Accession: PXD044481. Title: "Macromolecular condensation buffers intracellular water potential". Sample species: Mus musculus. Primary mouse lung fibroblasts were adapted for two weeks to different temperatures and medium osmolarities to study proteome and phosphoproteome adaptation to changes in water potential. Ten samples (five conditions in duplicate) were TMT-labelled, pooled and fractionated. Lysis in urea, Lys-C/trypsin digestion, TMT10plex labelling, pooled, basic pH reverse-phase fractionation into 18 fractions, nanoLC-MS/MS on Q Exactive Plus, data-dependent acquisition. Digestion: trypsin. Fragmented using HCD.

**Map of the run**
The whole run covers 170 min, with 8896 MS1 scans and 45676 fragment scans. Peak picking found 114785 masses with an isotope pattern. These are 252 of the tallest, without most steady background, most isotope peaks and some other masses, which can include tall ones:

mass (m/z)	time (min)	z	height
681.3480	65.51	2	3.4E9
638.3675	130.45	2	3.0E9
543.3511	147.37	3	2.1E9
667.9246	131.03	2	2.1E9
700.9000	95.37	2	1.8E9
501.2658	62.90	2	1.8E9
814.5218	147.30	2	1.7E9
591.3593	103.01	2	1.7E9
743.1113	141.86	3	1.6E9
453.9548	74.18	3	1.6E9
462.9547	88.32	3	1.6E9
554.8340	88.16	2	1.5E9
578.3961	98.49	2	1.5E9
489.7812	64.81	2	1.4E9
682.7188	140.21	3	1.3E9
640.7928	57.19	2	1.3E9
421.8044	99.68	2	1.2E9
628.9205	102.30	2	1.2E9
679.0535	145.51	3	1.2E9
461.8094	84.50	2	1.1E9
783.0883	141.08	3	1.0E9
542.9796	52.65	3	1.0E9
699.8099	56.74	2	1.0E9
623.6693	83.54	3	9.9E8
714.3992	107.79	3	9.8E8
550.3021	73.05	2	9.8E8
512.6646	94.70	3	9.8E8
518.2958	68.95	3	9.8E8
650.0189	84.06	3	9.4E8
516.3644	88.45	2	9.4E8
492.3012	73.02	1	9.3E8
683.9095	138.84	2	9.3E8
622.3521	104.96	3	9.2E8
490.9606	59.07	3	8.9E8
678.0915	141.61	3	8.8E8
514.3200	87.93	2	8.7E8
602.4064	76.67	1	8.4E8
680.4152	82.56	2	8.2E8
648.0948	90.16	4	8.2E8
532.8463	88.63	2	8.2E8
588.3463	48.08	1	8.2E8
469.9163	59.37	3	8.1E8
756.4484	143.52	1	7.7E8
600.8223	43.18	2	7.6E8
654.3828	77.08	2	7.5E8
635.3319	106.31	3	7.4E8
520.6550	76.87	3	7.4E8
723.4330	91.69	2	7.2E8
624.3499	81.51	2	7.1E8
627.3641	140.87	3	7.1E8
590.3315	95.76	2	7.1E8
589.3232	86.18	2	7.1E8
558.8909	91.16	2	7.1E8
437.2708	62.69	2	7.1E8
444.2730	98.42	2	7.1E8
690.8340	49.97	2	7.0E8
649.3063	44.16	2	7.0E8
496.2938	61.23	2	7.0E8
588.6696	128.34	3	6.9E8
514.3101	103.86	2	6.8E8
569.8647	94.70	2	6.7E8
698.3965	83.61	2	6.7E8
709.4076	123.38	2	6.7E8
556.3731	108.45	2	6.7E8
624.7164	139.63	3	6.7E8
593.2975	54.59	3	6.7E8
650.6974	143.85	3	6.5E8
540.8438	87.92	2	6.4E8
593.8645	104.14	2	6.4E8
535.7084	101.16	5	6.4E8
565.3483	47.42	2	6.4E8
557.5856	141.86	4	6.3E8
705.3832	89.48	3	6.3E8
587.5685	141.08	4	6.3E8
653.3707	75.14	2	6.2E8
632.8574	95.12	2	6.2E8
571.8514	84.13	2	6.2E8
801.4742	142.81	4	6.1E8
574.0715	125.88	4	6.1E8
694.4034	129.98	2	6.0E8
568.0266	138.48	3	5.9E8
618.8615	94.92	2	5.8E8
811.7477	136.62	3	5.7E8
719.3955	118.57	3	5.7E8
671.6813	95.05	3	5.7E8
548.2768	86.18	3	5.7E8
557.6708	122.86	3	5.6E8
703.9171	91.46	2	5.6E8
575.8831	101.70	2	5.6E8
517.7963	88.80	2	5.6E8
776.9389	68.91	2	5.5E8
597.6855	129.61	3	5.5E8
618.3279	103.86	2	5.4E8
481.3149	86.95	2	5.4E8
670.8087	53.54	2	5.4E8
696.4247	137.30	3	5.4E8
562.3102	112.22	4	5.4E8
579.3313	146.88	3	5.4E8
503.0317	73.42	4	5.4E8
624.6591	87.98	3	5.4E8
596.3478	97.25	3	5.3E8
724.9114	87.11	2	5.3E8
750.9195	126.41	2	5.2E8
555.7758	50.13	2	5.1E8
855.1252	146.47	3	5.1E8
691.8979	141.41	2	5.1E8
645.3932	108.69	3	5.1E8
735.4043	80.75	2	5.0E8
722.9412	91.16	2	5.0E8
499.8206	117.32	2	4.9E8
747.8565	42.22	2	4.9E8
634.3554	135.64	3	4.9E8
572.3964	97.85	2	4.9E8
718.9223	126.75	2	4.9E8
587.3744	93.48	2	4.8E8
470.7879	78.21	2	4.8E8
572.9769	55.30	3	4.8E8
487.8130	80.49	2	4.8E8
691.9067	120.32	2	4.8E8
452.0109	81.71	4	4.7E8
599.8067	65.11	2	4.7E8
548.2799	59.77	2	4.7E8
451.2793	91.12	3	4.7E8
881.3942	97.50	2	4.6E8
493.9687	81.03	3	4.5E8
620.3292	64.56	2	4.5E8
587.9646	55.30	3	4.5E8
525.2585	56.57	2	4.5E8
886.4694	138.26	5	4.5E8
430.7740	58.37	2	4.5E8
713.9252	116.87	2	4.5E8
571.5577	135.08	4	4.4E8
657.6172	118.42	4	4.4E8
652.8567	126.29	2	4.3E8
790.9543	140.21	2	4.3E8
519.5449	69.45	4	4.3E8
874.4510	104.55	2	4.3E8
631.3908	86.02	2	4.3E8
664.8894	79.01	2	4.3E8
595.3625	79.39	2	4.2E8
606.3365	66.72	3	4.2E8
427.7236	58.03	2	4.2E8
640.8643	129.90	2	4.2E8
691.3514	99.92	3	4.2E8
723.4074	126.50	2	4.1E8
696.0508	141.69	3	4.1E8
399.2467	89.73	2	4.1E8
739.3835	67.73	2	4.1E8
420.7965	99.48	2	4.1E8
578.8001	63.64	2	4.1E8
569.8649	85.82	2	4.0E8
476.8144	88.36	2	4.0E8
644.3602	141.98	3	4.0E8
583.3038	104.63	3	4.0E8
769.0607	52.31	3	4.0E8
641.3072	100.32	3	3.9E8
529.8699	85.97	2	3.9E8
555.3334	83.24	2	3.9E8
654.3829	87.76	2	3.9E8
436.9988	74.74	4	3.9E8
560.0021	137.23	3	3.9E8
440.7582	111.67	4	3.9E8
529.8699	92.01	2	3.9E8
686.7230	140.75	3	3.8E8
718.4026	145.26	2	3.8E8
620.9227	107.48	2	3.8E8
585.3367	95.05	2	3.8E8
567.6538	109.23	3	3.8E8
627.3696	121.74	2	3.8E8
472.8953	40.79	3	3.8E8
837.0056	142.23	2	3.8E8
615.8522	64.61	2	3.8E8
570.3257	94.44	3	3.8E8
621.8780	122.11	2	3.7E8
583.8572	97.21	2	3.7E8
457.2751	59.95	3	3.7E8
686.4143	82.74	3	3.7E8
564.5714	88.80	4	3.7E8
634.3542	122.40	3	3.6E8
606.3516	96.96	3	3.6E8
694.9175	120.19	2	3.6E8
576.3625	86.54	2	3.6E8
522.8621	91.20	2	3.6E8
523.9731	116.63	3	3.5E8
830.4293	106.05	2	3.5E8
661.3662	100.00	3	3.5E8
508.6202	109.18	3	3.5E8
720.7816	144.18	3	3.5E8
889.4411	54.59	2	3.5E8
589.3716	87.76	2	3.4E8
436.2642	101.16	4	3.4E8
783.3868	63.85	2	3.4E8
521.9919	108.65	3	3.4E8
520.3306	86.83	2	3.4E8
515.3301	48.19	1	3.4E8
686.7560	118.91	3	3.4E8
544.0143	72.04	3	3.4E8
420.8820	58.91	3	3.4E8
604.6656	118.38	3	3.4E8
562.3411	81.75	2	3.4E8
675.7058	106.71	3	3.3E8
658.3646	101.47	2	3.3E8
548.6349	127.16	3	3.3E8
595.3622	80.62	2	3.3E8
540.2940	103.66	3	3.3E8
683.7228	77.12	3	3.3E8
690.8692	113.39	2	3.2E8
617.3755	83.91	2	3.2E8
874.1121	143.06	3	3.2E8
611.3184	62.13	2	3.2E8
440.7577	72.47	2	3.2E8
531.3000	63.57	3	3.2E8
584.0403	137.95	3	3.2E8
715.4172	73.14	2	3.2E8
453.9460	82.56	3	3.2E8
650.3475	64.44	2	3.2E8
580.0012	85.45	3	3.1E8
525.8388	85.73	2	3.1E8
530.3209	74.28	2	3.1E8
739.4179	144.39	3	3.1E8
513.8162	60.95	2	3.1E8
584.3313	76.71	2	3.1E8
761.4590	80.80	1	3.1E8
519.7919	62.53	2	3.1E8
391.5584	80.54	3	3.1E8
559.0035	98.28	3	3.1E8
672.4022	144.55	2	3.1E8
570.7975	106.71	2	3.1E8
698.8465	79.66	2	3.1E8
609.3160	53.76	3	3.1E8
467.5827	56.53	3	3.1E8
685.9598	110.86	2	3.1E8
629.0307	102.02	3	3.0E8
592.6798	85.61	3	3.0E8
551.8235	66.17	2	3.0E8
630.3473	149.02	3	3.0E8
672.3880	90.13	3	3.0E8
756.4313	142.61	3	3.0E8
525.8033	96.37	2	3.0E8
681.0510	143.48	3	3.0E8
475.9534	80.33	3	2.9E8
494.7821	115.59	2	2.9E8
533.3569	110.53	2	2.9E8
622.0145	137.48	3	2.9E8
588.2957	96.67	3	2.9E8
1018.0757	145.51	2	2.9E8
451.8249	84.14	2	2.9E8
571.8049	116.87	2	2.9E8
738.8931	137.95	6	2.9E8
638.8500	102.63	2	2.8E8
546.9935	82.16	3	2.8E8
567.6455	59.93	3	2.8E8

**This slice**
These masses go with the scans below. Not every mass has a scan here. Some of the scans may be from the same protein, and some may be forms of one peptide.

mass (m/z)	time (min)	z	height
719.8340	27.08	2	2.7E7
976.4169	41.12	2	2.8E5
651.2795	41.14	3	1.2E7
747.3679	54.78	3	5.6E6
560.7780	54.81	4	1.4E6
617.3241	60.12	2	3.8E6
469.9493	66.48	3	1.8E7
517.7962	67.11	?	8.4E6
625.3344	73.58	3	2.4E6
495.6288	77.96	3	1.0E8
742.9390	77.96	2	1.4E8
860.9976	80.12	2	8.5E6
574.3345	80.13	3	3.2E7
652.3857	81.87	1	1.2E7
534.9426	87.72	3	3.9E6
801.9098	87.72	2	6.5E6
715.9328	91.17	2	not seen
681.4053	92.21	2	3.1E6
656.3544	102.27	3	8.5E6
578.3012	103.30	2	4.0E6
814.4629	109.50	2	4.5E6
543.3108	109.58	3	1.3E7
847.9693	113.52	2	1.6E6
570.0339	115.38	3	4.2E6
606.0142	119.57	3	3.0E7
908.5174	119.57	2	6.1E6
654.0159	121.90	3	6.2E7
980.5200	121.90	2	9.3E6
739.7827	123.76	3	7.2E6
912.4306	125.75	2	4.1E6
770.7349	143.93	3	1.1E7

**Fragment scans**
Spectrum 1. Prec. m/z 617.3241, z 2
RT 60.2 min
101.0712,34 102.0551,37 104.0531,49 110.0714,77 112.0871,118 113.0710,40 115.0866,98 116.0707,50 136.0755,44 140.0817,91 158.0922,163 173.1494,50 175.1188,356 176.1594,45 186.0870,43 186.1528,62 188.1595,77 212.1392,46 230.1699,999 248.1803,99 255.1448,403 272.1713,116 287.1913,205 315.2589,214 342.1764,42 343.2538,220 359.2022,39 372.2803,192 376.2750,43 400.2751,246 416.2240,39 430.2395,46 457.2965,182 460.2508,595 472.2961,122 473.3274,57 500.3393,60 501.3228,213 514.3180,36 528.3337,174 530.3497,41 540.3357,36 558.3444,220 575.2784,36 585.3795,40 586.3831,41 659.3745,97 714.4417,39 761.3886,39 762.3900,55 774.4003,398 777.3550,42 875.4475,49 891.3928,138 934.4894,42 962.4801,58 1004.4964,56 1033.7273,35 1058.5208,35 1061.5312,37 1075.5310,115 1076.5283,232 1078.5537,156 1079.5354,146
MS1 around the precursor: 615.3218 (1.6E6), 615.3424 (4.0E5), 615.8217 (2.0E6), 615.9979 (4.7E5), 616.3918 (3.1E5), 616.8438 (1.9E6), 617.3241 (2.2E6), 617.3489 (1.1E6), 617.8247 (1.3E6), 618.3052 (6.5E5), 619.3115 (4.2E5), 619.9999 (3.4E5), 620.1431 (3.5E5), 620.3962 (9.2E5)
Top hit: (tmt)-INAMDTSPR
Conf.: 0.99
From: 1-phosphatidylinositol 3-phosphate 5-kinase (Pikfyve, Q9Z1T6)
Peaks accounted for: immonium M at 104.05, immonium R-NH3 at 112.09, y1-NH3 at 158.09, y1 at 175.12, internal NA at 186.09, tag ion at 230.17, y2-NH3 at 255.14, y2 at 272.17, a1 at 315.26, y3-NH3 at 342.18, b1 at 343.25, y3 at 359.20, b2 at 457.30, y4 at 460.25, a3 at 500.34, b3 at 528.33, y5 at 575.28, b4 at 659.37, b5 at 774.40, y7 at 777.36, b6 at 875.45, y8 at 891.39, a7 at 934.49, b7 at 962.48

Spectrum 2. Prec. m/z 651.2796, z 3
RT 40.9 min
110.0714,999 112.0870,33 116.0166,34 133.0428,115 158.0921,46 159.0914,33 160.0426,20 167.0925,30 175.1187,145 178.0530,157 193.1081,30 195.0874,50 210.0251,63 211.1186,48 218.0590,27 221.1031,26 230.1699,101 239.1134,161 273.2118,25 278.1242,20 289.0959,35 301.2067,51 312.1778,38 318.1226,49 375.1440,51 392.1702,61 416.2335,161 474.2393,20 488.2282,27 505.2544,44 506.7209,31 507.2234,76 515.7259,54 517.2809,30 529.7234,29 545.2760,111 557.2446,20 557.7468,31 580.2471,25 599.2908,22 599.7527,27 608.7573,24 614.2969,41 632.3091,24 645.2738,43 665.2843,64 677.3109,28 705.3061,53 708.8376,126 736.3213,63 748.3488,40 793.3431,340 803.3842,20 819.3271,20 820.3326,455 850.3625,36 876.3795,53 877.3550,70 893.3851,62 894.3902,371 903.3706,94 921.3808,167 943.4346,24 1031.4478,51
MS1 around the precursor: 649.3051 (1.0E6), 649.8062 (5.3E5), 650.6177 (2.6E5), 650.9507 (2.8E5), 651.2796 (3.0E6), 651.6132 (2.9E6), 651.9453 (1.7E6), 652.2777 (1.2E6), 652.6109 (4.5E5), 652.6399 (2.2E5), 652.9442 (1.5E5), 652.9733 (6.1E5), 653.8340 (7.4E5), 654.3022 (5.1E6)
Top hit: (tmt)-ADEC(cam)DTHTGAC(cam)LGC(cam)R
Conf.: 0.99
From: Laminin subunit beta-2 (Lamb2, Q61292)
Peaks accounted for: immonium H at 110.07, immonium R-NH3 at 112.09, immonium C(cam) at 133.04, y1-NH3 at 158.09, y1 at 175.12, internal TH-CO at 211.12, internal GC(cam) at 218.06, internal TH-H2O at 221.10, tag ion at 230.17, internal TH at 239.11, a1 at 273.21, internal GAC(cam) at 289.10, b1 at 301.21, y2-NH3 at 318.12, y3-NH3 at 375.14, y3 at 392.17, b2 at 416.23, y4-NH3 at 488.23, y4 at 505.25, y9-H2O++ at 507.22, a3 at 517.28, b7++ at 529.72, b3 at 545.28, y10-H2O++ at 557.75, b8++ at 580.25, b9-H2O++ at 599.75, b9++ at 608.76, parent-H2O+++ at 645.27, y5 at 665.28, a4 at 677.31, b4 at 705.31, y6 at 736.32, y7 at 793.34, b5 at 820.33, y8-H2O at 876.38, a6 at 893.39, y8 at 894.39, b6-H2O at 903.37, b6 at 921.38, y9 at 1031.45

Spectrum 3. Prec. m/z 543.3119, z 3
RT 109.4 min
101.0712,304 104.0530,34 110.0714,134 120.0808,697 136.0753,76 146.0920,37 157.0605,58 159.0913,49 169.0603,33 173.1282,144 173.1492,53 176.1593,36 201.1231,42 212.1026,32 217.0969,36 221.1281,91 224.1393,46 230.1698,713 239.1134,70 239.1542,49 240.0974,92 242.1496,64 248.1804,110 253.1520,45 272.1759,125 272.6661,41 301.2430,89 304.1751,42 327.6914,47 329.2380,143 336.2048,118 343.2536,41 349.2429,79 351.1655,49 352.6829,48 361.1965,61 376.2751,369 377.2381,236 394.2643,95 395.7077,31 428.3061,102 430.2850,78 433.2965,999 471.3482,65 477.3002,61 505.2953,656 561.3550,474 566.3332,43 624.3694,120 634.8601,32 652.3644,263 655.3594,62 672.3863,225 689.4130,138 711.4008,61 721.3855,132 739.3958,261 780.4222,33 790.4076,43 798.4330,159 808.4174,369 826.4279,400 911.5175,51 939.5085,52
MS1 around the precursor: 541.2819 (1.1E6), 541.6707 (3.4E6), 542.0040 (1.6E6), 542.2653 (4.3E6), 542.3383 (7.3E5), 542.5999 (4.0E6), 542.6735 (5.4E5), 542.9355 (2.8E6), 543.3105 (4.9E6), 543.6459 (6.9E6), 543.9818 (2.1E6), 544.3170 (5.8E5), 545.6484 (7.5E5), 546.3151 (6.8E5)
Top hit: (tmt)-FQFSSLQQGK(tmt)
Conf.: 0.99
From: Major facilitator superfamily domain-containing protein 10 (Mfsd10, Q9D2V8)
Peaks accounted for: immonium Q at 101.07, immonium F at 120.08, internal SL-CO at 173.13, internal SL at 201.12, tag ion at 230.17, internal LQ at 242.15, y3-NH3++ at 272.67, a1 at 349.24, y1 at 376.28, b1 at 377.24, y2 at 433.30, a2 at 477.30, b2 at 505.30, y3 at 561.36, a3 at 624.37, b3 at 652.36, y4-NH3 at 672.39, y4 at 689.41, a4 at 711.40, b4-H2O at 721.39, b4 at 739.40, a5 at 798.43, b5-H2O at 808.42, b5 at 826.43, a6 at 911.52, b6 at 939.51

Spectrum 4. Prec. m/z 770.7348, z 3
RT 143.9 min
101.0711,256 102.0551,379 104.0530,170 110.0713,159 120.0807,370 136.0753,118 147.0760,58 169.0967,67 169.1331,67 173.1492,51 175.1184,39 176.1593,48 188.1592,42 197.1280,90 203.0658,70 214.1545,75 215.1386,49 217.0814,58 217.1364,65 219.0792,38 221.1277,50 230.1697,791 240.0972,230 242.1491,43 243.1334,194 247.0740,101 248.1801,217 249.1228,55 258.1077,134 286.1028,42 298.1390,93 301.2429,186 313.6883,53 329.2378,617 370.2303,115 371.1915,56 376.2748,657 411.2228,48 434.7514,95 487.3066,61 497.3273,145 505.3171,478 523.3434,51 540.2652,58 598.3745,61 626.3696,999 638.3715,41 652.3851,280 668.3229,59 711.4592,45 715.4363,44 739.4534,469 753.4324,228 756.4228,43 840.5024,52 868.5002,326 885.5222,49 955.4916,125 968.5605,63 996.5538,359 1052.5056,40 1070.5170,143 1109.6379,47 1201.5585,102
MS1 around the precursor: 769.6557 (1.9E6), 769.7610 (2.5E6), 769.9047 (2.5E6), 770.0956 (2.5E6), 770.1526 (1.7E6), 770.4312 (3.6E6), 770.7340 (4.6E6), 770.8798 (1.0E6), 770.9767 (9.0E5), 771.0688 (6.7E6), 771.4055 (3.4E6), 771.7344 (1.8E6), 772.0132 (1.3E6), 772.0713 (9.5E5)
Top hit: (tmt)-VPAELEQIMDSDTFEK(tmt)
Conf.: 0.99
From: CAAX prenyl protease 1 homolog (Zmpste24, Q80W54)
Peaks accounted for: immonium Q at 101.07, immonium E at 102.06, immonium M at 104.05, immonium F at 120.08, internal PA at 169.10, internal DS at 203.07, internal QI-CO at 214.15, internal EL-CO at 215.14, internal DT at 217.08, internal MD-CO at 219.08, internal TF-CO at 221.13, tag ion at 230.17, internal EQ-H2O at 240.10, internal QI at 242.15, internal EL at 243.13, internal MD at 247.07, internal TF at 249.12, internal EQ at 258.11, internal PAE at 298.14, a1 at 301.24, b1 at 329.24, internal LEQ at 371.19, y1 at 376.27, internal PAEL at 411.22, y2-H2O at 487.31, b3 at 497.33, y2 at 505.32, internal PAELE at 540.27, a4 at 598.37, b4 at 626.37, y3 at 652.39, internal PAELEQ at 668.32, a5 at 711.46, b5 at 739.45, y4 at 753.43, a6 at 840.50, b6 at 868.50, y6 at 955.49, a7 at 968.56, b7 at 996.55, y7-H2O at 1052.51, y7 at 1070.52, b8 at 1109.64, y8 at 1201.56

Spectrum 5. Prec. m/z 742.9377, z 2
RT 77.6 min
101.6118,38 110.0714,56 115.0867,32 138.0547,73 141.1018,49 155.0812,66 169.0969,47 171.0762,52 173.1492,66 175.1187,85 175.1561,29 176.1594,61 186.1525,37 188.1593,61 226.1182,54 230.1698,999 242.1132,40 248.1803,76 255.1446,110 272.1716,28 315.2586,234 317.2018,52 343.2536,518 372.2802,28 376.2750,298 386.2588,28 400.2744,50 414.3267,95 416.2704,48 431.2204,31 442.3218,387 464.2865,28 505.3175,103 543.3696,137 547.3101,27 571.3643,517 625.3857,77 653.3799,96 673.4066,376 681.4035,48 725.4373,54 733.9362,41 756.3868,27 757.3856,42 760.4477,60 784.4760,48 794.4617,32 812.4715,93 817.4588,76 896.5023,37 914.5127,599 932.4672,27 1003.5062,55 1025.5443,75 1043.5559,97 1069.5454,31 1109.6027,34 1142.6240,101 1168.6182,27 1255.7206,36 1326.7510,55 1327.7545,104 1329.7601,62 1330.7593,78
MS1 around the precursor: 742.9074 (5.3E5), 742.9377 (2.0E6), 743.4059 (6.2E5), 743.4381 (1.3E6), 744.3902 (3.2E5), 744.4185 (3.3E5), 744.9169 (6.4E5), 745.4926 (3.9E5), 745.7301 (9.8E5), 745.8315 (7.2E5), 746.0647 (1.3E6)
Top hit: (tmt)-LVEPGSPAEK(tmt)
Conf.: 0.99
From: Na(+)/H(+) exchange regulatory cofactor NHE-RF1 (Nherf1, P70441)
Peaks accounted for: internal PA-CO at 141.10, internal PG at 155.08, internal PA at 169.10, tag ion at 230.17, internal PGS at 242.11, a1 at 315.26, b1 at 343.25, y1 at 376.28, a2 at 414.33, b2 at 442.32, y2 at 505.32, a3 at 543.37, b3 at 571.36, y4 at 673.41, b5 at 725.44, parent-H2O++ at 733.94, a6 at 784.48, b6-H2O at 794.46, b6 at 812.47, y6 at 817.46, y7-H2O at 896.50, y7 at 914.51, y8-H2O at 1025.54, y8 at 1043.56, b9 at 1109.60, y9 at 1142.62

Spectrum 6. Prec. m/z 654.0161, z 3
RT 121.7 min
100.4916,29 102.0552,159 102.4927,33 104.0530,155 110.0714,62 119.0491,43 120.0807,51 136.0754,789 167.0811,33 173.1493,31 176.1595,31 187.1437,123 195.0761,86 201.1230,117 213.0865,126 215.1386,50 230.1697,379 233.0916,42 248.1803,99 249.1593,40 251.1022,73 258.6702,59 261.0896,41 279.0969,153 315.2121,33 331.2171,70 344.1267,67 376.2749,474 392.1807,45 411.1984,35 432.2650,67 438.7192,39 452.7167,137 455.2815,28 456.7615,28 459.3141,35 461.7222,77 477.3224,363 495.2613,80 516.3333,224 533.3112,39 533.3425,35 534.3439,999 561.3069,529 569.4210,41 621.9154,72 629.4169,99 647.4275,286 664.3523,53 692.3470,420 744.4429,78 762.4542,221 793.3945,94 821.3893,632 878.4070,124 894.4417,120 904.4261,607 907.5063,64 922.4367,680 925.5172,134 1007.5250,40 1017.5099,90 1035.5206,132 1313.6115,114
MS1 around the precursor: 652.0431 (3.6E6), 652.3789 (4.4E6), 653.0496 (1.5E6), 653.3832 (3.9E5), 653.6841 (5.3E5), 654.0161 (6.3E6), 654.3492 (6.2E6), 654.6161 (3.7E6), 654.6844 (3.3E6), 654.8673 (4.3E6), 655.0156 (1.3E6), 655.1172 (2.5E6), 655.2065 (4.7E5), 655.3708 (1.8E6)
Top hit: (tmt)-TTEMETIYDLGTK(tmt)
Conf.: 0.99
From: RuvB-like 2 (Ruvbl2, Q9WTM5)
Peaks accounted for: immonium E at 102.06, immonium M at 104.05, immonium Y at 136.08, internal TI-CO at 187.14, internal TI at 215.14, tag ion at 230.17, internal YD-CO at 251.10, y3-H2O++ at 258.67, internal EM at 261.09, internal YD at 279.10, y4-H2O++ at 315.21, b1 at 331.22, y1 at 376.27, internal IYD at 392.18, b2 at 432.27, y2-H2O at 459.31, y2 at 477.32, y3-H2O at 516.33, a3 at 533.31, y3 at 534.34, b3 at 561.31, y4-H2O at 629.42, y4 at 647.43, a4 at 664.35, b4 at 692.35, y5-H2O at 744.44, y5 at 762.45, a5 at 793.39, b5 at 821.39, a6 at 894.44, b6-H2O at 904.43, y6-H2O at 907.51, b6 at 922.44, y6 at 925.52, a7 at 1007.53, b7-H2O at 1017.51, b7 at 1035.52, b9 at 1313.61

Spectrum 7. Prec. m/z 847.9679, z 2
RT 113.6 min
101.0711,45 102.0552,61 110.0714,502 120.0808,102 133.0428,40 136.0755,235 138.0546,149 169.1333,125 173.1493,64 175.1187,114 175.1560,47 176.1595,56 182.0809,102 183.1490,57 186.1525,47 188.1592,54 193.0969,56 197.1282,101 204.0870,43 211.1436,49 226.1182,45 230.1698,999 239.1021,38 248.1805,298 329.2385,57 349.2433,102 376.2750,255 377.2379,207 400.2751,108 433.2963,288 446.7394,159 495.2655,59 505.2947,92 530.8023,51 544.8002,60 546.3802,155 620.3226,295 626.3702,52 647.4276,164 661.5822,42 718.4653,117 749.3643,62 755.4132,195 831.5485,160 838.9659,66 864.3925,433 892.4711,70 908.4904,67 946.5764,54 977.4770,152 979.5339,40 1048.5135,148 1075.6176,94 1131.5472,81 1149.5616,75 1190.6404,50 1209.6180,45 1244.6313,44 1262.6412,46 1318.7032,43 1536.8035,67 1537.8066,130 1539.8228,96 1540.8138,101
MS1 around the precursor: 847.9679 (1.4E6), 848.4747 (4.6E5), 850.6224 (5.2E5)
Top hit: (tmt)-FQDEDLATLGK(tmt)
Conf.: 0.99
From: Polyamine deacetylase HDAC10 (Hdac10, Q6P3E7)
Peaks accounted for: immonium Q at 101.07, immonium E at 102.06, immonium F at 120.08, tag ion at 230.17, a1 at 349.24, y1 at 376.28, b1 at 377.24, y2 at 433.30, b2 at 505.29, y3 at 546.38, b3 at 620.32, y4 at 647.43, y5 at 718.47, b4 at 749.36, y6 at 831.55, parent-H2O++ at 838.97, b5 at 864.39, y7 at 946.58, b6 at 977.48, b7 at 1048.51, y8 at 1075.62, b8-H2O at 1131.55, b8 at 1149.56, y9 at 1190.64, b9-H2O at 1244.63, b9 at 1262.64, y10 at 1318.70

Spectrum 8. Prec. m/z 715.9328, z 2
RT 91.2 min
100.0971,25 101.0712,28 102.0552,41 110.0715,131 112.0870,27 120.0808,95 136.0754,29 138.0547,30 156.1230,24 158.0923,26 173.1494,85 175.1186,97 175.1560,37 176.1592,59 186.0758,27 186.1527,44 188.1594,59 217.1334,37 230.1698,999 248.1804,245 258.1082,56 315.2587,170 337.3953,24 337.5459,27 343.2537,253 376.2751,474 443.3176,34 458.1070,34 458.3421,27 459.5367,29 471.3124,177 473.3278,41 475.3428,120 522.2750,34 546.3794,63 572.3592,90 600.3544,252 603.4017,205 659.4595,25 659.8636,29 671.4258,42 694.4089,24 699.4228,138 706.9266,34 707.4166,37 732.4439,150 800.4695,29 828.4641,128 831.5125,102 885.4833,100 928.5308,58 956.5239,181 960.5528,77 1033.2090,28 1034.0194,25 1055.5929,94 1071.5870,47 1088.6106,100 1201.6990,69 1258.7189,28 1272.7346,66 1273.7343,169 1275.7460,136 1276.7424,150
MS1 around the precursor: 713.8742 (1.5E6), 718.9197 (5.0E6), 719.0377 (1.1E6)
Top hit: (tmt)-LQEVEGAVK(tmt)
Conf.: 0.99
From: Myosin-11 (Myh11, O08638)
Peaks accounted for: immonium Q at 101.07, immonium E at 102.06, tag ion at 230.17, internal QE at 258.11, a1 at 315.26, b1 at 343.25, y1 at 376.28, a2 at 443.32, b2 at 471.31, y2 at 475.34, y3 at 546.38, a3 at 572.36, b3 at 600.35, y4 at 603.40, a4 at 671.43, b4 at 699.42, parent-H2O++ at 706.93, parent-NH3++ at 707.42, y5 at 732.44, a5 at 800.47, b5 at 828.46, y6 at 831.51, b6 at 885.48, a7 at 928.53, b7 at 956.52, y7 at 960.55, b8 at 1055.59, y8-NH3 at 1071.59, y8 at 1088.61

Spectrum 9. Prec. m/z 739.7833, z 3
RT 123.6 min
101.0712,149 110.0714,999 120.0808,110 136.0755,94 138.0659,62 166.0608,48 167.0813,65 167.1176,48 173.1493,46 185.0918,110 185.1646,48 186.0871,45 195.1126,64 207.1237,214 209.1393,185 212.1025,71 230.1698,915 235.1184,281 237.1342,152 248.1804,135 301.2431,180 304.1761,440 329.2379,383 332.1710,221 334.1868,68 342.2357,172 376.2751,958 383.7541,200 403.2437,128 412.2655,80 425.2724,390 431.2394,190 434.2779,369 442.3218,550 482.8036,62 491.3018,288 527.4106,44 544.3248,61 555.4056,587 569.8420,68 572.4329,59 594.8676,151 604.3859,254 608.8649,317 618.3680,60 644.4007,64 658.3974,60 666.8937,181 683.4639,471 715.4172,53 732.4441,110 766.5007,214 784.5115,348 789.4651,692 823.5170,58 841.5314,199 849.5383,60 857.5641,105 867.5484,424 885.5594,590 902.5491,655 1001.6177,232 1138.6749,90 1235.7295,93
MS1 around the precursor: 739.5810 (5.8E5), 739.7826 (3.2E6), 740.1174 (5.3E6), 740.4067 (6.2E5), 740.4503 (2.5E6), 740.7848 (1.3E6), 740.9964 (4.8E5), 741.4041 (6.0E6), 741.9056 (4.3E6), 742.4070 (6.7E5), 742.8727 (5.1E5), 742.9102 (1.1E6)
Top hit: (tmt)-VLLQTTPPHVIGQLDK(tmt)
Conf.: 0.99
From: Zinc transporter 6 (Slc30a6, Q8BJM5)
Peaks accounted for: immonium Q at 101.07, immonium H at 110.07, internal PP-CO at 167.12, internal GQ at 186.09, internal PP at 195.11, internal PH-CO at 207.12, internal HV-CO at 209.14, tag ion at 230.17, internal PH at 235.12, internal HV at 237.13, a1 at 301.24, b1 at 329.24, internal PPH at 332.17, internal PHV at 334.19, y1 at 376.28, internal PPHV at 431.24, b2 at 442.32, y2 at 491.30, a3 at 527.41, internal PPHVI at 544.32, b3 at 555.41, y8++ at 569.84, y3 at 604.39, b9++ at 608.86, y9++ at 618.37, b10++ at 658.40, y10++ at 666.89, b4 at 683.46, y4-NH3 at 715.42, y4 at 732.44, b5-H2O at 766.50, b5 at 784.51, y5 at 789.47, a6 at 857.56, b6-H2O at 867.55, b6 at 885.56, y6 at 902.55, y7 at 1001.62, y8 at 1138.67, y9 at 1235.73

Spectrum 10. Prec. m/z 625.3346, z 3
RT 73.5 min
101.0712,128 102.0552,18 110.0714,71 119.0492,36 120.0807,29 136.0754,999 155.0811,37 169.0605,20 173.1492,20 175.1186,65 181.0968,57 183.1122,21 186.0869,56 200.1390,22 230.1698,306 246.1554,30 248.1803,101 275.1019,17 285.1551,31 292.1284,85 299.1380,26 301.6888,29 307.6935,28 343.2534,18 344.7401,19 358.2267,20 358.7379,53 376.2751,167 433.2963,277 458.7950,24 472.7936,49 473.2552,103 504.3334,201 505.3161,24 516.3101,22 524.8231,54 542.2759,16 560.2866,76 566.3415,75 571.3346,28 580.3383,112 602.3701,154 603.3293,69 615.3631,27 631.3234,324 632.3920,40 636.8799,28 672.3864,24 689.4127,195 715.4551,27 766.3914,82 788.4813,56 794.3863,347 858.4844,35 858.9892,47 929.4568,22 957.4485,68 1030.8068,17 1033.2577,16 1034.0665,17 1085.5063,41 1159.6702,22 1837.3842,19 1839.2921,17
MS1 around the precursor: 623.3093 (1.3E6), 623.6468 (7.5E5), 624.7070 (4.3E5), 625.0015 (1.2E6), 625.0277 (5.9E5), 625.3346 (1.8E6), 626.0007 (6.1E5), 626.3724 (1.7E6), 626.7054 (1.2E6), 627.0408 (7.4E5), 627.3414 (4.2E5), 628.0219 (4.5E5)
Top hit: (tmt)-GADSAYYQVGQAGK(tmt) with an M+1 precursor
Conf.: 0.99
From: 1-phosphatidylinositol 3-phosphate 5-kinase (Pikfyve, Q9Z1T6)
Peaks accounted for: immonium Q at 101.07, immonium Y at 136.08, internal GQ at 186.09, tag ion at 230.17, internal QVG at 285.16, internal YQ at 292.13, b2 at 358.23, y1 at 376.28, y2 at 433.30, b3 at 473.26, y3 at 504.33, b4-H2O at 542.28, b4 at 560.29, a5 at 603.33, y4-NH3 at 615.36, b5 at 631.32, y4 at 632.39, y5-NH3 at 672.39, y5 at 689.41, a6 at 766.39, y6 at 788.48, b6 at 794.39, a7 at 929.46, b7 at 957.45, b8 at 1085.51

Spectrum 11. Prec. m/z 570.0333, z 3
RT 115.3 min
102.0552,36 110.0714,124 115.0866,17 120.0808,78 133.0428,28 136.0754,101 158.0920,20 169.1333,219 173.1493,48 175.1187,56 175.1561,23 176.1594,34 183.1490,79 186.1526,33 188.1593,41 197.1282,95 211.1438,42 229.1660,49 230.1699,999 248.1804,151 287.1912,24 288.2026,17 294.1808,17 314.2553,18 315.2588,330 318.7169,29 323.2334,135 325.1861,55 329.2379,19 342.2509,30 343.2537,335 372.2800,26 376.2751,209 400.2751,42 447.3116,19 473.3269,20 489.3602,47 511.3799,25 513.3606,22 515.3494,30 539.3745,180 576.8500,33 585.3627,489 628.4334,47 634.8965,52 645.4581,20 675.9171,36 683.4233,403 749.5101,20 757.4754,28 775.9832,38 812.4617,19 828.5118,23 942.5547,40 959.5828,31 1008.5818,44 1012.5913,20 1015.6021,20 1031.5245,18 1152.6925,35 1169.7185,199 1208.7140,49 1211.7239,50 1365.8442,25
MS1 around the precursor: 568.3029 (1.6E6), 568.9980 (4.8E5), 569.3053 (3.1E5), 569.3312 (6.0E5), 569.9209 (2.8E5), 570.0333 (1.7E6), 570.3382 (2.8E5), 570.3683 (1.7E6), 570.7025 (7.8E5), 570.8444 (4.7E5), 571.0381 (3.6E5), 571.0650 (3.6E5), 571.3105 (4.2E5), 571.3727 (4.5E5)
Top hit: (tmt)-IPVPINAELRK(tmt)
Conf.: 0.99
From: B-TFIID TATA-box binding protein associated factor 1 (Btaf1, E9QAE3)
Peaks accounted for: immonium E at 102.06, internal PV-CO at 169.13, internal PI-CO at 183.15, internal PV at 197.13, internal PI at 211.14, tag ion at 230.17, internal PVP at 294.18, a1 at 315.26, y3++ at 323.23, internal PIN at 325.19, b1 at 343.25, y1 at 376.28, a3 at 511.38, y2-NH3 at 515.35, b3 at 539.37, y8-NH3++ at 576.85, y8++ at 585.36, y3-NH3 at 628.43, y9++ at 634.90, y3 at 645.46, y10++ at 683.42, b5 at 749.51, y4-NH3 at 757.48, y5-NH3 at 828.51, y6-NH3 at 942.55, y6 at 959.58, y8-NH3 at 1152.69, y8 at 1169.72, y10 at 1365.84

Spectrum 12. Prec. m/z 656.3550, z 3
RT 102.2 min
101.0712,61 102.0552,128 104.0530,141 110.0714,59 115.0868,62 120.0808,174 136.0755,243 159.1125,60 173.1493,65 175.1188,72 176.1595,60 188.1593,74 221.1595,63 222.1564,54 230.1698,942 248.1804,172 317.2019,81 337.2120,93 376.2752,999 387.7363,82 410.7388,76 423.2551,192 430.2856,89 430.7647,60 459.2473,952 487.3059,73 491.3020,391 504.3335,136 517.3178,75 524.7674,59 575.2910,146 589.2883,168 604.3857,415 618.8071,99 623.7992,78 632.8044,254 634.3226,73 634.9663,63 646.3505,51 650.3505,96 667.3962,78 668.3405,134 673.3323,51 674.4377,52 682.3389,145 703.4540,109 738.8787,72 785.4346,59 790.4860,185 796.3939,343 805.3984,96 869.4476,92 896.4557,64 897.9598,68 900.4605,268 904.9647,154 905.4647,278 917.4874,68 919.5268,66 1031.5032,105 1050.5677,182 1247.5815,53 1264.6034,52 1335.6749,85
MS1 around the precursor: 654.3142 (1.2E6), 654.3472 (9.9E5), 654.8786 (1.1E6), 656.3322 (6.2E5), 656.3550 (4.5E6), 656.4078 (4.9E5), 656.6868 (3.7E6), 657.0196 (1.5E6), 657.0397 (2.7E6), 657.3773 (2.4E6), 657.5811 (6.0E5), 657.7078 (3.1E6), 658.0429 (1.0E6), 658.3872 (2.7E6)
Top hit: (tmt)-SLSREDMESVLDK(tmt)
Conf.: 0.99
From: Signal recognition particle receptor subunit alpha (Srpra, Q9DBG7)
Peaks accounted for: immonium E at 102.06, immonium M at 104.05, tag ion at 230.17, b1 at 317.20, b4++ at 337.21, y1 at 376.28, b2 at 430.29, b6++ at 459.25, y2 at 491.30, b3 at 517.32, b7++ at 524.77, b8++ at 589.29, y3 at 604.39, b9-H2O++ at 623.80, b9++ at 632.80, parent-H2O+++ at 650.35, b10-H2O++ at 673.33, b10++ at 682.34, y4 at 703.45, b11++ at 738.88, b5-NH3 at 785.43, y5 at 790.49, b12++ at 796.39, b6-NH3 at 900.46, b6 at 917.49, y6 at 919.53, b7-NH3 at 1031.50, y7 at 1050.57, b9-NH3 at 1247.58, b9 at 1264.60

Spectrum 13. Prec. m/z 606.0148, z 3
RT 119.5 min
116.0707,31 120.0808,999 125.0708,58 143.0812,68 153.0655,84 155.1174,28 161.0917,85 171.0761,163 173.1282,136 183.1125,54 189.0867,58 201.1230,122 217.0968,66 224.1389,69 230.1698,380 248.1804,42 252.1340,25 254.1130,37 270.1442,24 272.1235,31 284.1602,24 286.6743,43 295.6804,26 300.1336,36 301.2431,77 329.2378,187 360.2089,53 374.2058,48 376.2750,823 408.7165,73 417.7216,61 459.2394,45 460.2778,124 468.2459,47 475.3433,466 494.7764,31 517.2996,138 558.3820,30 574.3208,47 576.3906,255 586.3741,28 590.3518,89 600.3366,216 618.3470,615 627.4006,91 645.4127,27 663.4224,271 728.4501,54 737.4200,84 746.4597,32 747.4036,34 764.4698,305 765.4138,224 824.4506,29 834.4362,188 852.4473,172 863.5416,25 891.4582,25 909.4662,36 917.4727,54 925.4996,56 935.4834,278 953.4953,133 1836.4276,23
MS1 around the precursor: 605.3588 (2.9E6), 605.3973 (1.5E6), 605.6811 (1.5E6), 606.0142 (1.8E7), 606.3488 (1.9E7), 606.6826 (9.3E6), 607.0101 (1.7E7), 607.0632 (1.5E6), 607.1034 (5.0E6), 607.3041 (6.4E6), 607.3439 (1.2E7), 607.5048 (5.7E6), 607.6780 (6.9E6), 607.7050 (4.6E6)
Top hit: (tmt)-VMGTFSTVTSTVK(tmt)
Conf.: 0.99
From: Signal recognition particle receptor subunit alpha (Srpra, Q9DBG7)
Peaks accounted for: immonium F at 120.08, internal ST-CO at 161.09, internal ST-H2O at 171.08, internal TV-CO at 173.13, internal TV-H2O at 183.11, internal ST at 189.09, internal TV at 201.12, tag ion at 230.17, a1 at 301.24, b1 at 329.24, y1 at 376.28, b2 at 460.28, y2 at 475.34, b3 at 517.30, y3-H2O at 558.38, y3 at 576.39, a4 at 590.35, parent-NH3+++ at 600.34, b4 at 618.35, y4-H2O at 645.41, y4 at 663.42, a5 at 737.42, y5-H2O at 746.46, b5-H2O at 747.40, y5 at 764.47, b5 at 765.41, a6 at 824.45, b6-H2O at 834.44, b6 at 852.45, y6 at 863.54, a7 at 925.50, b7-H2O at 935.48, b7 at 953.50

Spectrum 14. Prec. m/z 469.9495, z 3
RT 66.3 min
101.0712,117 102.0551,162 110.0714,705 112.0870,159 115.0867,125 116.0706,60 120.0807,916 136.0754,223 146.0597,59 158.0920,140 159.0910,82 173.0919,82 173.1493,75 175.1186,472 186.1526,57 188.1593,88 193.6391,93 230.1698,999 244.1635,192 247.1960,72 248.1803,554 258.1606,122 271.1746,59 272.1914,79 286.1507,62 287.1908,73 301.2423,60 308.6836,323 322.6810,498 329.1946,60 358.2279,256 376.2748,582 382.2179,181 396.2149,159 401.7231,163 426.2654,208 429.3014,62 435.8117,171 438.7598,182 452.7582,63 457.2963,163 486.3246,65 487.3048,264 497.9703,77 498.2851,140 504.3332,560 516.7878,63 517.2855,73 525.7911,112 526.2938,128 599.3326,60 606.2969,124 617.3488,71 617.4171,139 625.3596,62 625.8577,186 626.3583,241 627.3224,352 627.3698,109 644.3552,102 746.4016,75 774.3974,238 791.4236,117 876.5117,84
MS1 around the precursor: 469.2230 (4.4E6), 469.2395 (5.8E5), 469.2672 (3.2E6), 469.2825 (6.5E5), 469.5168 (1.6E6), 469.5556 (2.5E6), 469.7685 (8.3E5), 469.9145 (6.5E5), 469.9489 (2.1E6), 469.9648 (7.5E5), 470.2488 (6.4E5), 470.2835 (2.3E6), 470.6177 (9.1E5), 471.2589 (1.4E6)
Top hit: (tmt)-REEFIQK(tmt)
Conf.: 0.99
From: Signal recognition particle receptor subunit alpha (Srpra, Q9DBG7)
Peaks accounted for: immonium Q at 101.07, immonium E at 102.06, immonium R-NH3 at 112.09, immonium F at 120.08, b1++ at 193.64, tag ion at 230.17, b2++ at 258.16, b3++ at 322.68, y1 at 376.27, b4++ at 396.21, b5++ at 452.76, y2-H2O at 486.32, y2-NH3 at 487.30, b2-NH3 at 498.29, y2 at 504.33, b6++ at 516.79, b6++ isotope at 517.29, y3 at 617.42, b3-NH3 at 627.32, b3 at 644.36, b4-NH3 at 774.40, b4 at 791.42

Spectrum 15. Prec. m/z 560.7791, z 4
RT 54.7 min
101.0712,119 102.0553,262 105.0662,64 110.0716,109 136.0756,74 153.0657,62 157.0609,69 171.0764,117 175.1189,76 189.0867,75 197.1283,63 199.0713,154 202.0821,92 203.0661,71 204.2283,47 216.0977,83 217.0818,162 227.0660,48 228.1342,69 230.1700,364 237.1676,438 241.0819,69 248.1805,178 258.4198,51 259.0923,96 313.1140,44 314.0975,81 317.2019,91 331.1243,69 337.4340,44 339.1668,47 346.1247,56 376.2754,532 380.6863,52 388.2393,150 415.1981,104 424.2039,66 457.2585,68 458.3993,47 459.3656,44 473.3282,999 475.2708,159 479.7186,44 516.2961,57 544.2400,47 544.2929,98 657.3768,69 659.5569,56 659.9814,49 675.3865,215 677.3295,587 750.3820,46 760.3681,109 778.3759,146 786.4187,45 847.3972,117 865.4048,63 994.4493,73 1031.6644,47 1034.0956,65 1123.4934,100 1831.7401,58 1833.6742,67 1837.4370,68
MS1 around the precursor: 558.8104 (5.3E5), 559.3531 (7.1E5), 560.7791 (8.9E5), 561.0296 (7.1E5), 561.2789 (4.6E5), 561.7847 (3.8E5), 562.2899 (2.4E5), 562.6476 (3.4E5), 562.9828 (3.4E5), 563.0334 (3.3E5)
Top hit: (tmt)-SASSDTSEELNSQDSPK(tmt)
Conf.: 0.99
From: Na(+)/H(+) exchange regulatory cofactor NHE-RF1 (Nherf1, P70441)
Peaks accounted for: immonium Q at 101.07, immonium E at 102.06, internal TS-H2O at 171.08, internal TS at 189.09, internal DT-H2O at 199.07, internal NS at 202.08, internal SD at 203.07, internal SQ at 216.10, internal DT at 217.08, internal LN at 228.13, tag ion at 230.17, y2++ at 237.17, internal EE-H2O at 241.08, internal EE at 259.09, internal SQD-H2O at 313.11, b1 at 317.20, internal SQD at 331.12, internal SEE at 346.12, y1 at 376.28, b2 at 388.24, b3-H2O at 457.26, y2 at 473.33, b3 at 475.27, b4-H2O at 544.29, y4-H2O at 657.38, y4 at 675.39, b5 at 677.33, a6 at 750.38, b6-H2O at 760.37, b6 at 778.38, y5-NH3 at 786.42, b7-H2O at 847.40, b7 at 865.40, b8 at 994.45, b9 at 1123.49

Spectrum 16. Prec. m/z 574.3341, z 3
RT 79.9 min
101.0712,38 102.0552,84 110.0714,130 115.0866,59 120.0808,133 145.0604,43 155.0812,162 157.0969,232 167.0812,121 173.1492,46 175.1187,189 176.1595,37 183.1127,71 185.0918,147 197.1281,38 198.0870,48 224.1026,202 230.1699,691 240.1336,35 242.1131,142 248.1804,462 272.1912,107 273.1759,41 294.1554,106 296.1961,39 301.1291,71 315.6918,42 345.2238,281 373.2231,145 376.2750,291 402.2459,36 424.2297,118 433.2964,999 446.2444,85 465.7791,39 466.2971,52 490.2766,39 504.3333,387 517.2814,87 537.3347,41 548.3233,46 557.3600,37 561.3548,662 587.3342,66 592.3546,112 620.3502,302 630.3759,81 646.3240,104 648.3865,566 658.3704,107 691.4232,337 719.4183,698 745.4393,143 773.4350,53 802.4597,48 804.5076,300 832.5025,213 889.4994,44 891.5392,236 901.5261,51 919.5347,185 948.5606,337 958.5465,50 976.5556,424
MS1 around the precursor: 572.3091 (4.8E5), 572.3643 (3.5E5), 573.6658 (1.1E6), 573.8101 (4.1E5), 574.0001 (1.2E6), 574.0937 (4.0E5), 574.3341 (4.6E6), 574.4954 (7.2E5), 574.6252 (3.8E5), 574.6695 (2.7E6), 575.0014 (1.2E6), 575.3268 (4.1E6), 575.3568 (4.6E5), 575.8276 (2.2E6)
Top hit: (ac)-AGPRPVVLSGPSGAGK(tmt)
Conf.: 0.99
From: Guanylate kinase (Guk1, Q64520)
Peaks accounted for: internal SG at 145.06, internal GP at 155.08, internal PS-CO at 157.10, internal PS-H2O at 167.08, internal PS at 185.09, internal PV at 197.13, internal SGP-H2O at 224.10, tag ion at 230.17, a3 at 240.13, internal SGP at 242.11, internal PVV at 296.20, y5-H2O++ at 315.69, y6++ at 373.22, y1 at 376.28, b4 at 424.23, y2 at 433.30, y3 at 504.33, y4 at 561.35, a6 at 592.35, b6 at 620.35, y5-H2O at 630.38, y5 at 648.39, a7 at 691.42, b7 at 719.42, y6 at 745.44, y7 at 802.46, a8 at 804.51, b8 at 832.50, y8 at 889.50, a9 at 891.54, b9-H2O at 901.53, b9 at 919.53, a10 at 948.56, b10-H2O at 958.55, b10 at 976.56

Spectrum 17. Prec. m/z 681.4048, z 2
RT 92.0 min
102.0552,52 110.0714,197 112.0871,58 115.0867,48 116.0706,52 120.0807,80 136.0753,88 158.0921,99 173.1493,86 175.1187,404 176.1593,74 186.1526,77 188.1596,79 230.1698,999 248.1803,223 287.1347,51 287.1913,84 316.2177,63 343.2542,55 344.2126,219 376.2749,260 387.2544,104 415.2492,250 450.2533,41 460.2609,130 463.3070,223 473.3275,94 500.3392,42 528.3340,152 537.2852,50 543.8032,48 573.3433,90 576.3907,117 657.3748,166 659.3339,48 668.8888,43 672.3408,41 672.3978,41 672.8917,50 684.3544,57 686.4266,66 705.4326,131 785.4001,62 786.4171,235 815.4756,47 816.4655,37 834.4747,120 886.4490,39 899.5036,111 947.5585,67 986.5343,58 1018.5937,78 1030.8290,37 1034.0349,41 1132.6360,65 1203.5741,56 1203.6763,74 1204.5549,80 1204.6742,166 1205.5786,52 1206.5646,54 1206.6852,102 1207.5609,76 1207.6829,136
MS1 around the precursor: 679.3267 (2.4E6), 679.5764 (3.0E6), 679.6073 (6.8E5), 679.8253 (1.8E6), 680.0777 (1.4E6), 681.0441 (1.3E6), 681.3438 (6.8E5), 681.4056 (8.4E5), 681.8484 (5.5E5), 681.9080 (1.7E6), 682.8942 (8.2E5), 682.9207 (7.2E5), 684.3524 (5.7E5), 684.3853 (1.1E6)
Top hit: (tmt)-NALEELSK(tmt)
Conf.: 0.99
From: 1-phosphatidylinositol 3-phosphate 5-kinase (Pikfyve, Q9Z1T6)
Peaks accounted for: immonium E at 102.06, tag ion at 230.17, a1 at 316.22, b1 at 344.21, y1 at 376.27, a2 at 387.25, b2 at 415.25, y2 at 463.31, a3 at 500.34, b3 at 528.33, y3 at 576.39, b4 at 657.37, parent-H2O++ at 672.40, parent-NH3++ at 672.89, y4 at 705.43, b5 at 786.42, y5-H2O at 816.47, y5 at 834.47, b6 at 899.50, y6 at 947.56, b7 at 986.53, y7 at 1018.59

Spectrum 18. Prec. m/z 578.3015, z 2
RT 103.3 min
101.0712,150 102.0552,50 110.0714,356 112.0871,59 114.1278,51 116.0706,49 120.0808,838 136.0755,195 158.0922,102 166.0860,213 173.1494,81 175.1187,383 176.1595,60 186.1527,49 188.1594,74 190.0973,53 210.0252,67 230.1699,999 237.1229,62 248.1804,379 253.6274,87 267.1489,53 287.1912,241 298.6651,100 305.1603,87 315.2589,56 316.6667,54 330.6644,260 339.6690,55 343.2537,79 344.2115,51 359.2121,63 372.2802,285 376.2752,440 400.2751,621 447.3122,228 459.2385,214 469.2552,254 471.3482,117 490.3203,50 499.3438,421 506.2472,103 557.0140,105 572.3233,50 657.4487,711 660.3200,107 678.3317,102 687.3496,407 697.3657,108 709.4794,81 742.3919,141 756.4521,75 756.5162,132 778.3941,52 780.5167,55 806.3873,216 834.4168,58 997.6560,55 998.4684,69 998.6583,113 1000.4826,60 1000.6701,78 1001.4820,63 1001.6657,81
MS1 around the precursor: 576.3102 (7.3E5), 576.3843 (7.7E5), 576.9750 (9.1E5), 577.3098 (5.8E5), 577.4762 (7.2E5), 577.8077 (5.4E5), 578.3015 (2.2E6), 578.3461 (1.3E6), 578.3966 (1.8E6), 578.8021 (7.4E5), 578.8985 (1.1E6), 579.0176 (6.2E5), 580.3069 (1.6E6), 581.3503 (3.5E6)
Top hit: (tmt)-NDIDFFR
Conf.: 0.99
From: B-TFIID TATA-box binding protein associated factor 1 (Btaf1, E9QAE3)
Peaks accounted for: immonium R-NH3 at 112.09, immonium F at 120.08, y1-NH3 at 158.09, y1 at 175.12, tag ion at 230.17, y2-NH3 at 305.16, b1 at 344.21, b2 at 459.24, y3 at 469.26, b3 at 572.32, b4 at 687.35, y5 at 697.37, b5 at 834.42

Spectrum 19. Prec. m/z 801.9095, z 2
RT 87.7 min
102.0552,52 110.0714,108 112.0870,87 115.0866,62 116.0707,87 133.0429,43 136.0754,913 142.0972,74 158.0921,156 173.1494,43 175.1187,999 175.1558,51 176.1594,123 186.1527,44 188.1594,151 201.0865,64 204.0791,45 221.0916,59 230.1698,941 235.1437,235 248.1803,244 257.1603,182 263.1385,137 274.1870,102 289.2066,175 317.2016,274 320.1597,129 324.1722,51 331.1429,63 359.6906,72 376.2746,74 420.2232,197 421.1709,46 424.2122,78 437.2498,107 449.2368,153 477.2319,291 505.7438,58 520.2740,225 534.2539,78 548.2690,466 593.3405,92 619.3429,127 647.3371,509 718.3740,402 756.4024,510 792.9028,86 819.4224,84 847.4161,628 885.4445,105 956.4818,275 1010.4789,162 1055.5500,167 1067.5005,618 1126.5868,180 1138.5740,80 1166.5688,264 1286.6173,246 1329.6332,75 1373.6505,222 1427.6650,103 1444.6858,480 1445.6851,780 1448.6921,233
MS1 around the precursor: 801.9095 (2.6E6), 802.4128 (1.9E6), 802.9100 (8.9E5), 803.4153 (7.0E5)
Top hit: (tmt)-SC(cam)AVAEYGVYVR
Conf.: 0.99
From: Haptoglobin (Hp, Q61646)
Peaks accounted for: immonium E at 102.06, immonium R-NH3 at 112.09, immonium C(cam) at 133.04, immonium Y at 136.08, y1-NH3 at 158.09, y1 at 175.12, internal AE at 201.09, internal YG at 221.09, tag ion at 230.17, internal VY-CO at 235.14, y2-NH3 at 257.16, internal VY at 263.14, y2 at 274.19, a1 at 289.21, b1 at 317.20, internal YGV at 320.16, internal C(cam)AV at 331.14, y3-NH3 at 420.22, internal AEYG at 421.17, y3 at 437.25, a2 at 449.24, b2 at 477.23, a3 at 520.27, b3 at 548.27, y5 at 593.34, a4 at 619.34, b4 at 647.34, b5 at 718.37, y6 at 756.40, parent-H2O++ at 792.90, a6 at 819.42, b6 at 847.42, y7 at 885.44, y8 at 956.48, b7 at 1010.48, y9 at 1055.55, b8 at 1067.50, y10 at 1126.59, a9 at 1138.57, b9 at 1166.57, y11 at 1286.62, b10 at 1329.63

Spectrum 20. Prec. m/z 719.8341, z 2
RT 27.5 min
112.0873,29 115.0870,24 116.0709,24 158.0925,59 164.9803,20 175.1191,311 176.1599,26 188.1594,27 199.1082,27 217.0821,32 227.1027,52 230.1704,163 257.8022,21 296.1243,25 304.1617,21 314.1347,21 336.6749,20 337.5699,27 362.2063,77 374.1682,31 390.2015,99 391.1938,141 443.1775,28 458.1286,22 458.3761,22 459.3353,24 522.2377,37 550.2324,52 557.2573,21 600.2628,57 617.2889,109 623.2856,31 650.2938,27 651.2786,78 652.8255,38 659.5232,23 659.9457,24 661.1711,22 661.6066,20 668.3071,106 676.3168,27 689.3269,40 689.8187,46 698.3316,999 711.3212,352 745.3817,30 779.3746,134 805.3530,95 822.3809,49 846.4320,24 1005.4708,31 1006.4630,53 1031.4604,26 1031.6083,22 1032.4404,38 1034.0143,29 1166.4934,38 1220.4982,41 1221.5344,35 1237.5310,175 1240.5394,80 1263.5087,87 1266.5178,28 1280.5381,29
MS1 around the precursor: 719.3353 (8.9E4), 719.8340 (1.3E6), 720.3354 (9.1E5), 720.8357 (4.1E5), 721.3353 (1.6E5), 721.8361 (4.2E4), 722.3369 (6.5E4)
Top hit: no reliable match

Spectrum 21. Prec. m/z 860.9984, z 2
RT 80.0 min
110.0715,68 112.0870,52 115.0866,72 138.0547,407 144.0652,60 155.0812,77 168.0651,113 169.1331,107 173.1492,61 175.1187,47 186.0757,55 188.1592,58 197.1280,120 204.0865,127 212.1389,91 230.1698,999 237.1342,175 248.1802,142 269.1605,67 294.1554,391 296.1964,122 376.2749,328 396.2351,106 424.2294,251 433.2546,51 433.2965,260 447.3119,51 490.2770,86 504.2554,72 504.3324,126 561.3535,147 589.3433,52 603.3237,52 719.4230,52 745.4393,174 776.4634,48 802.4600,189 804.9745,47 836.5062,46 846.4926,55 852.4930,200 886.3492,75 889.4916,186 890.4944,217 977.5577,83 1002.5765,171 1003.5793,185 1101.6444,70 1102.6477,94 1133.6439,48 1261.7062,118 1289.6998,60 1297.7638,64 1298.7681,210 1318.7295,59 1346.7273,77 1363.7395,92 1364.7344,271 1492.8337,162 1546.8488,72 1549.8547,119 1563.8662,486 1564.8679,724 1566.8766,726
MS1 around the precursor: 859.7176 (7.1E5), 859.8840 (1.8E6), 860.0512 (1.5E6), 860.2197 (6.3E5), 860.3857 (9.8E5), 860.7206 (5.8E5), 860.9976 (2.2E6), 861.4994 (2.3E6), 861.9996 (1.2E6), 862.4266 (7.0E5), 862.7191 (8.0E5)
The same neutral mass as scan 16, at another charge and at about the same time. Recurring here: that scan's b7, y1, y2, y3, y4, y6, y7 and y8.
Top hit: (ac)-AGPRPVVLSGPSGAGK(tmt)
Conf.: 0.99
From: Guanylate kinase (Guk1, Q64520)
Peaks accounted for: immonium R-NH3 at 112.09, tag ion at 230.17, internal PVV at 296.20, y1 at 376.27, a4 at 396.24, b4 at 424.23, y2 at 433.30, b5-NH3 at 504.26, y3 at 504.33, y4 at 561.35, b6-NH3 at 603.32, b7 at 719.42, y6 at 745.44, y7 at 802.46, y8 at 889.49, y9 at 1002.58, y9 isotope at 1003.58, y10 at 1101.64, y10 isotope at 1102.65, y12 at 1297.76

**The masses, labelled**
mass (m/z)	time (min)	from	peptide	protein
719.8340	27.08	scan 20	not assigned	-
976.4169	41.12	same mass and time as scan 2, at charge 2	(tmt)-ADEC(cam)DTHTGAC(cam)LGC(cam)R	Lamb2
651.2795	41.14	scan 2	(tmt)-ADEC(cam)DTHTGAC(cam)LGC(cam)R	Lamb2
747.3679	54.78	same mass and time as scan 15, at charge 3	(tmt)-SASSDTSEELNSQDSPK(tmt)	Nherf1
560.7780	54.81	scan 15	(tmt)-SASSDTSEELNSQDSPK(tmt)	Nherf1
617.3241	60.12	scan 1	(tmt)-INAMDTSPR	Pikfyve
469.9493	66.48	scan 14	(tmt)-REEFIQK(tmt)	Srpra
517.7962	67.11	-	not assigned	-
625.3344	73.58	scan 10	(tmt)-GADSAYYQVGQAGK(tmt) with an M+1 precursor	Pikfyve
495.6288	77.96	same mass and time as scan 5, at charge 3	(tmt)-LVEPGSPAEK(tmt)	Nherf1
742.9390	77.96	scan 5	(tmt)-LVEPGSPAEK(tmt)	Nherf1
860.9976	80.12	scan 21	(ac)-AGPRPVVLSGPSGAGK(tmt)	Guk1
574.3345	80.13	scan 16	(ac)-AGPRPVVLSGPSGAGK(tmt)	Guk1
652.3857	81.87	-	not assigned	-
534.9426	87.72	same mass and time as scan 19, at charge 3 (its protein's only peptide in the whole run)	(tmt)-SC(cam)AVAEYGVYVR	Hp (rests on one peptide)
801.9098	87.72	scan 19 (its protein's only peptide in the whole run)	(tmt)-SC(cam)AVAEYGVYVR	Hp (rests on one peptide)
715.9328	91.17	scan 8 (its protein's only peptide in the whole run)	(tmt)-LQEVEGAVK(tmt)	Myh11 (rests on one peptide)
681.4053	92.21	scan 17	(tmt)-NALEELSK(tmt)	Pikfyve
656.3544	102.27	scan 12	(tmt)-SLSREDMESVLDK(tmt)	Srpra
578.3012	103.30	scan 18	(tmt)-NDIDFFR	Btaf1
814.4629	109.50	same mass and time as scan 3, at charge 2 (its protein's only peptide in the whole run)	(tmt)-FQFSSLQQGK(tmt)	Mfsd10 (rests on one peptide)
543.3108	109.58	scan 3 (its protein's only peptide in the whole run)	(tmt)-FQFSSLQQGK(tmt)	Mfsd10 (rests on one peptide)
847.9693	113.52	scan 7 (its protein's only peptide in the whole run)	(tmt)-FQDEDLATLGK(tmt)	Hdac10 (rests on one peptide)
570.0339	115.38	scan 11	(tmt)-IPVPINAELRK(tmt)	Btaf1
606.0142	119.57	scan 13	(tmt)-VMGTFSTVTSTVK(tmt)	Srpra
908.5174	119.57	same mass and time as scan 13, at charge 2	(tmt)-VMGTFSTVTSTVK(tmt)	Srpra
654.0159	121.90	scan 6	(tmt)-TTEMETIYDLGTK(tmt)	Ruvbl2
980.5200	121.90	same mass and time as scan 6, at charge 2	(tmt)-TTEMETIYDLGTK(tmt)	Ruvbl2
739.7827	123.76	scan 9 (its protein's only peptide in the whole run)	(tmt)-VLLQTTPPHVIGQLDK(tmt)	Slc30a6 (rests on one peptide)
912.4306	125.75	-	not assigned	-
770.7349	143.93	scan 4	(tmt)-VPAELEQIMDSDTFEK(tmt)	Zmpste24

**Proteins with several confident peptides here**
- Scans 1, 10 and 17: 3 peptides of 1-phosphatidylinositol 3-phosphate 5-kinase (Pikfyve, Q9Z1T6). These scans cover residues 1537-1545, 1681-1688 and 1766-1779 of its 2097 residues.
- Scans 5 and 15: 2 peptides of Na(+)/H(+) exchange regulatory cofactor NHE-RF1 (Nherf1, P70441). These scans cover residues 41-50 and 283-299 of its 355 residues.
- Scans 11 and 18: 2 peptides of B-TFIID TATA-box binding protein associated factor 1 (Btaf1, E9QAE3). These scans cover residues 1257-1267 and 1387-1393 of its 1848 residues.
- Scans 12, 13 and 14: 3 peptides of Signal recognition particle receptor subunit alpha (Srpra, Q9DBG7). These scans cover residues 213-219, 330-342 and 372-384 of its 636 residues.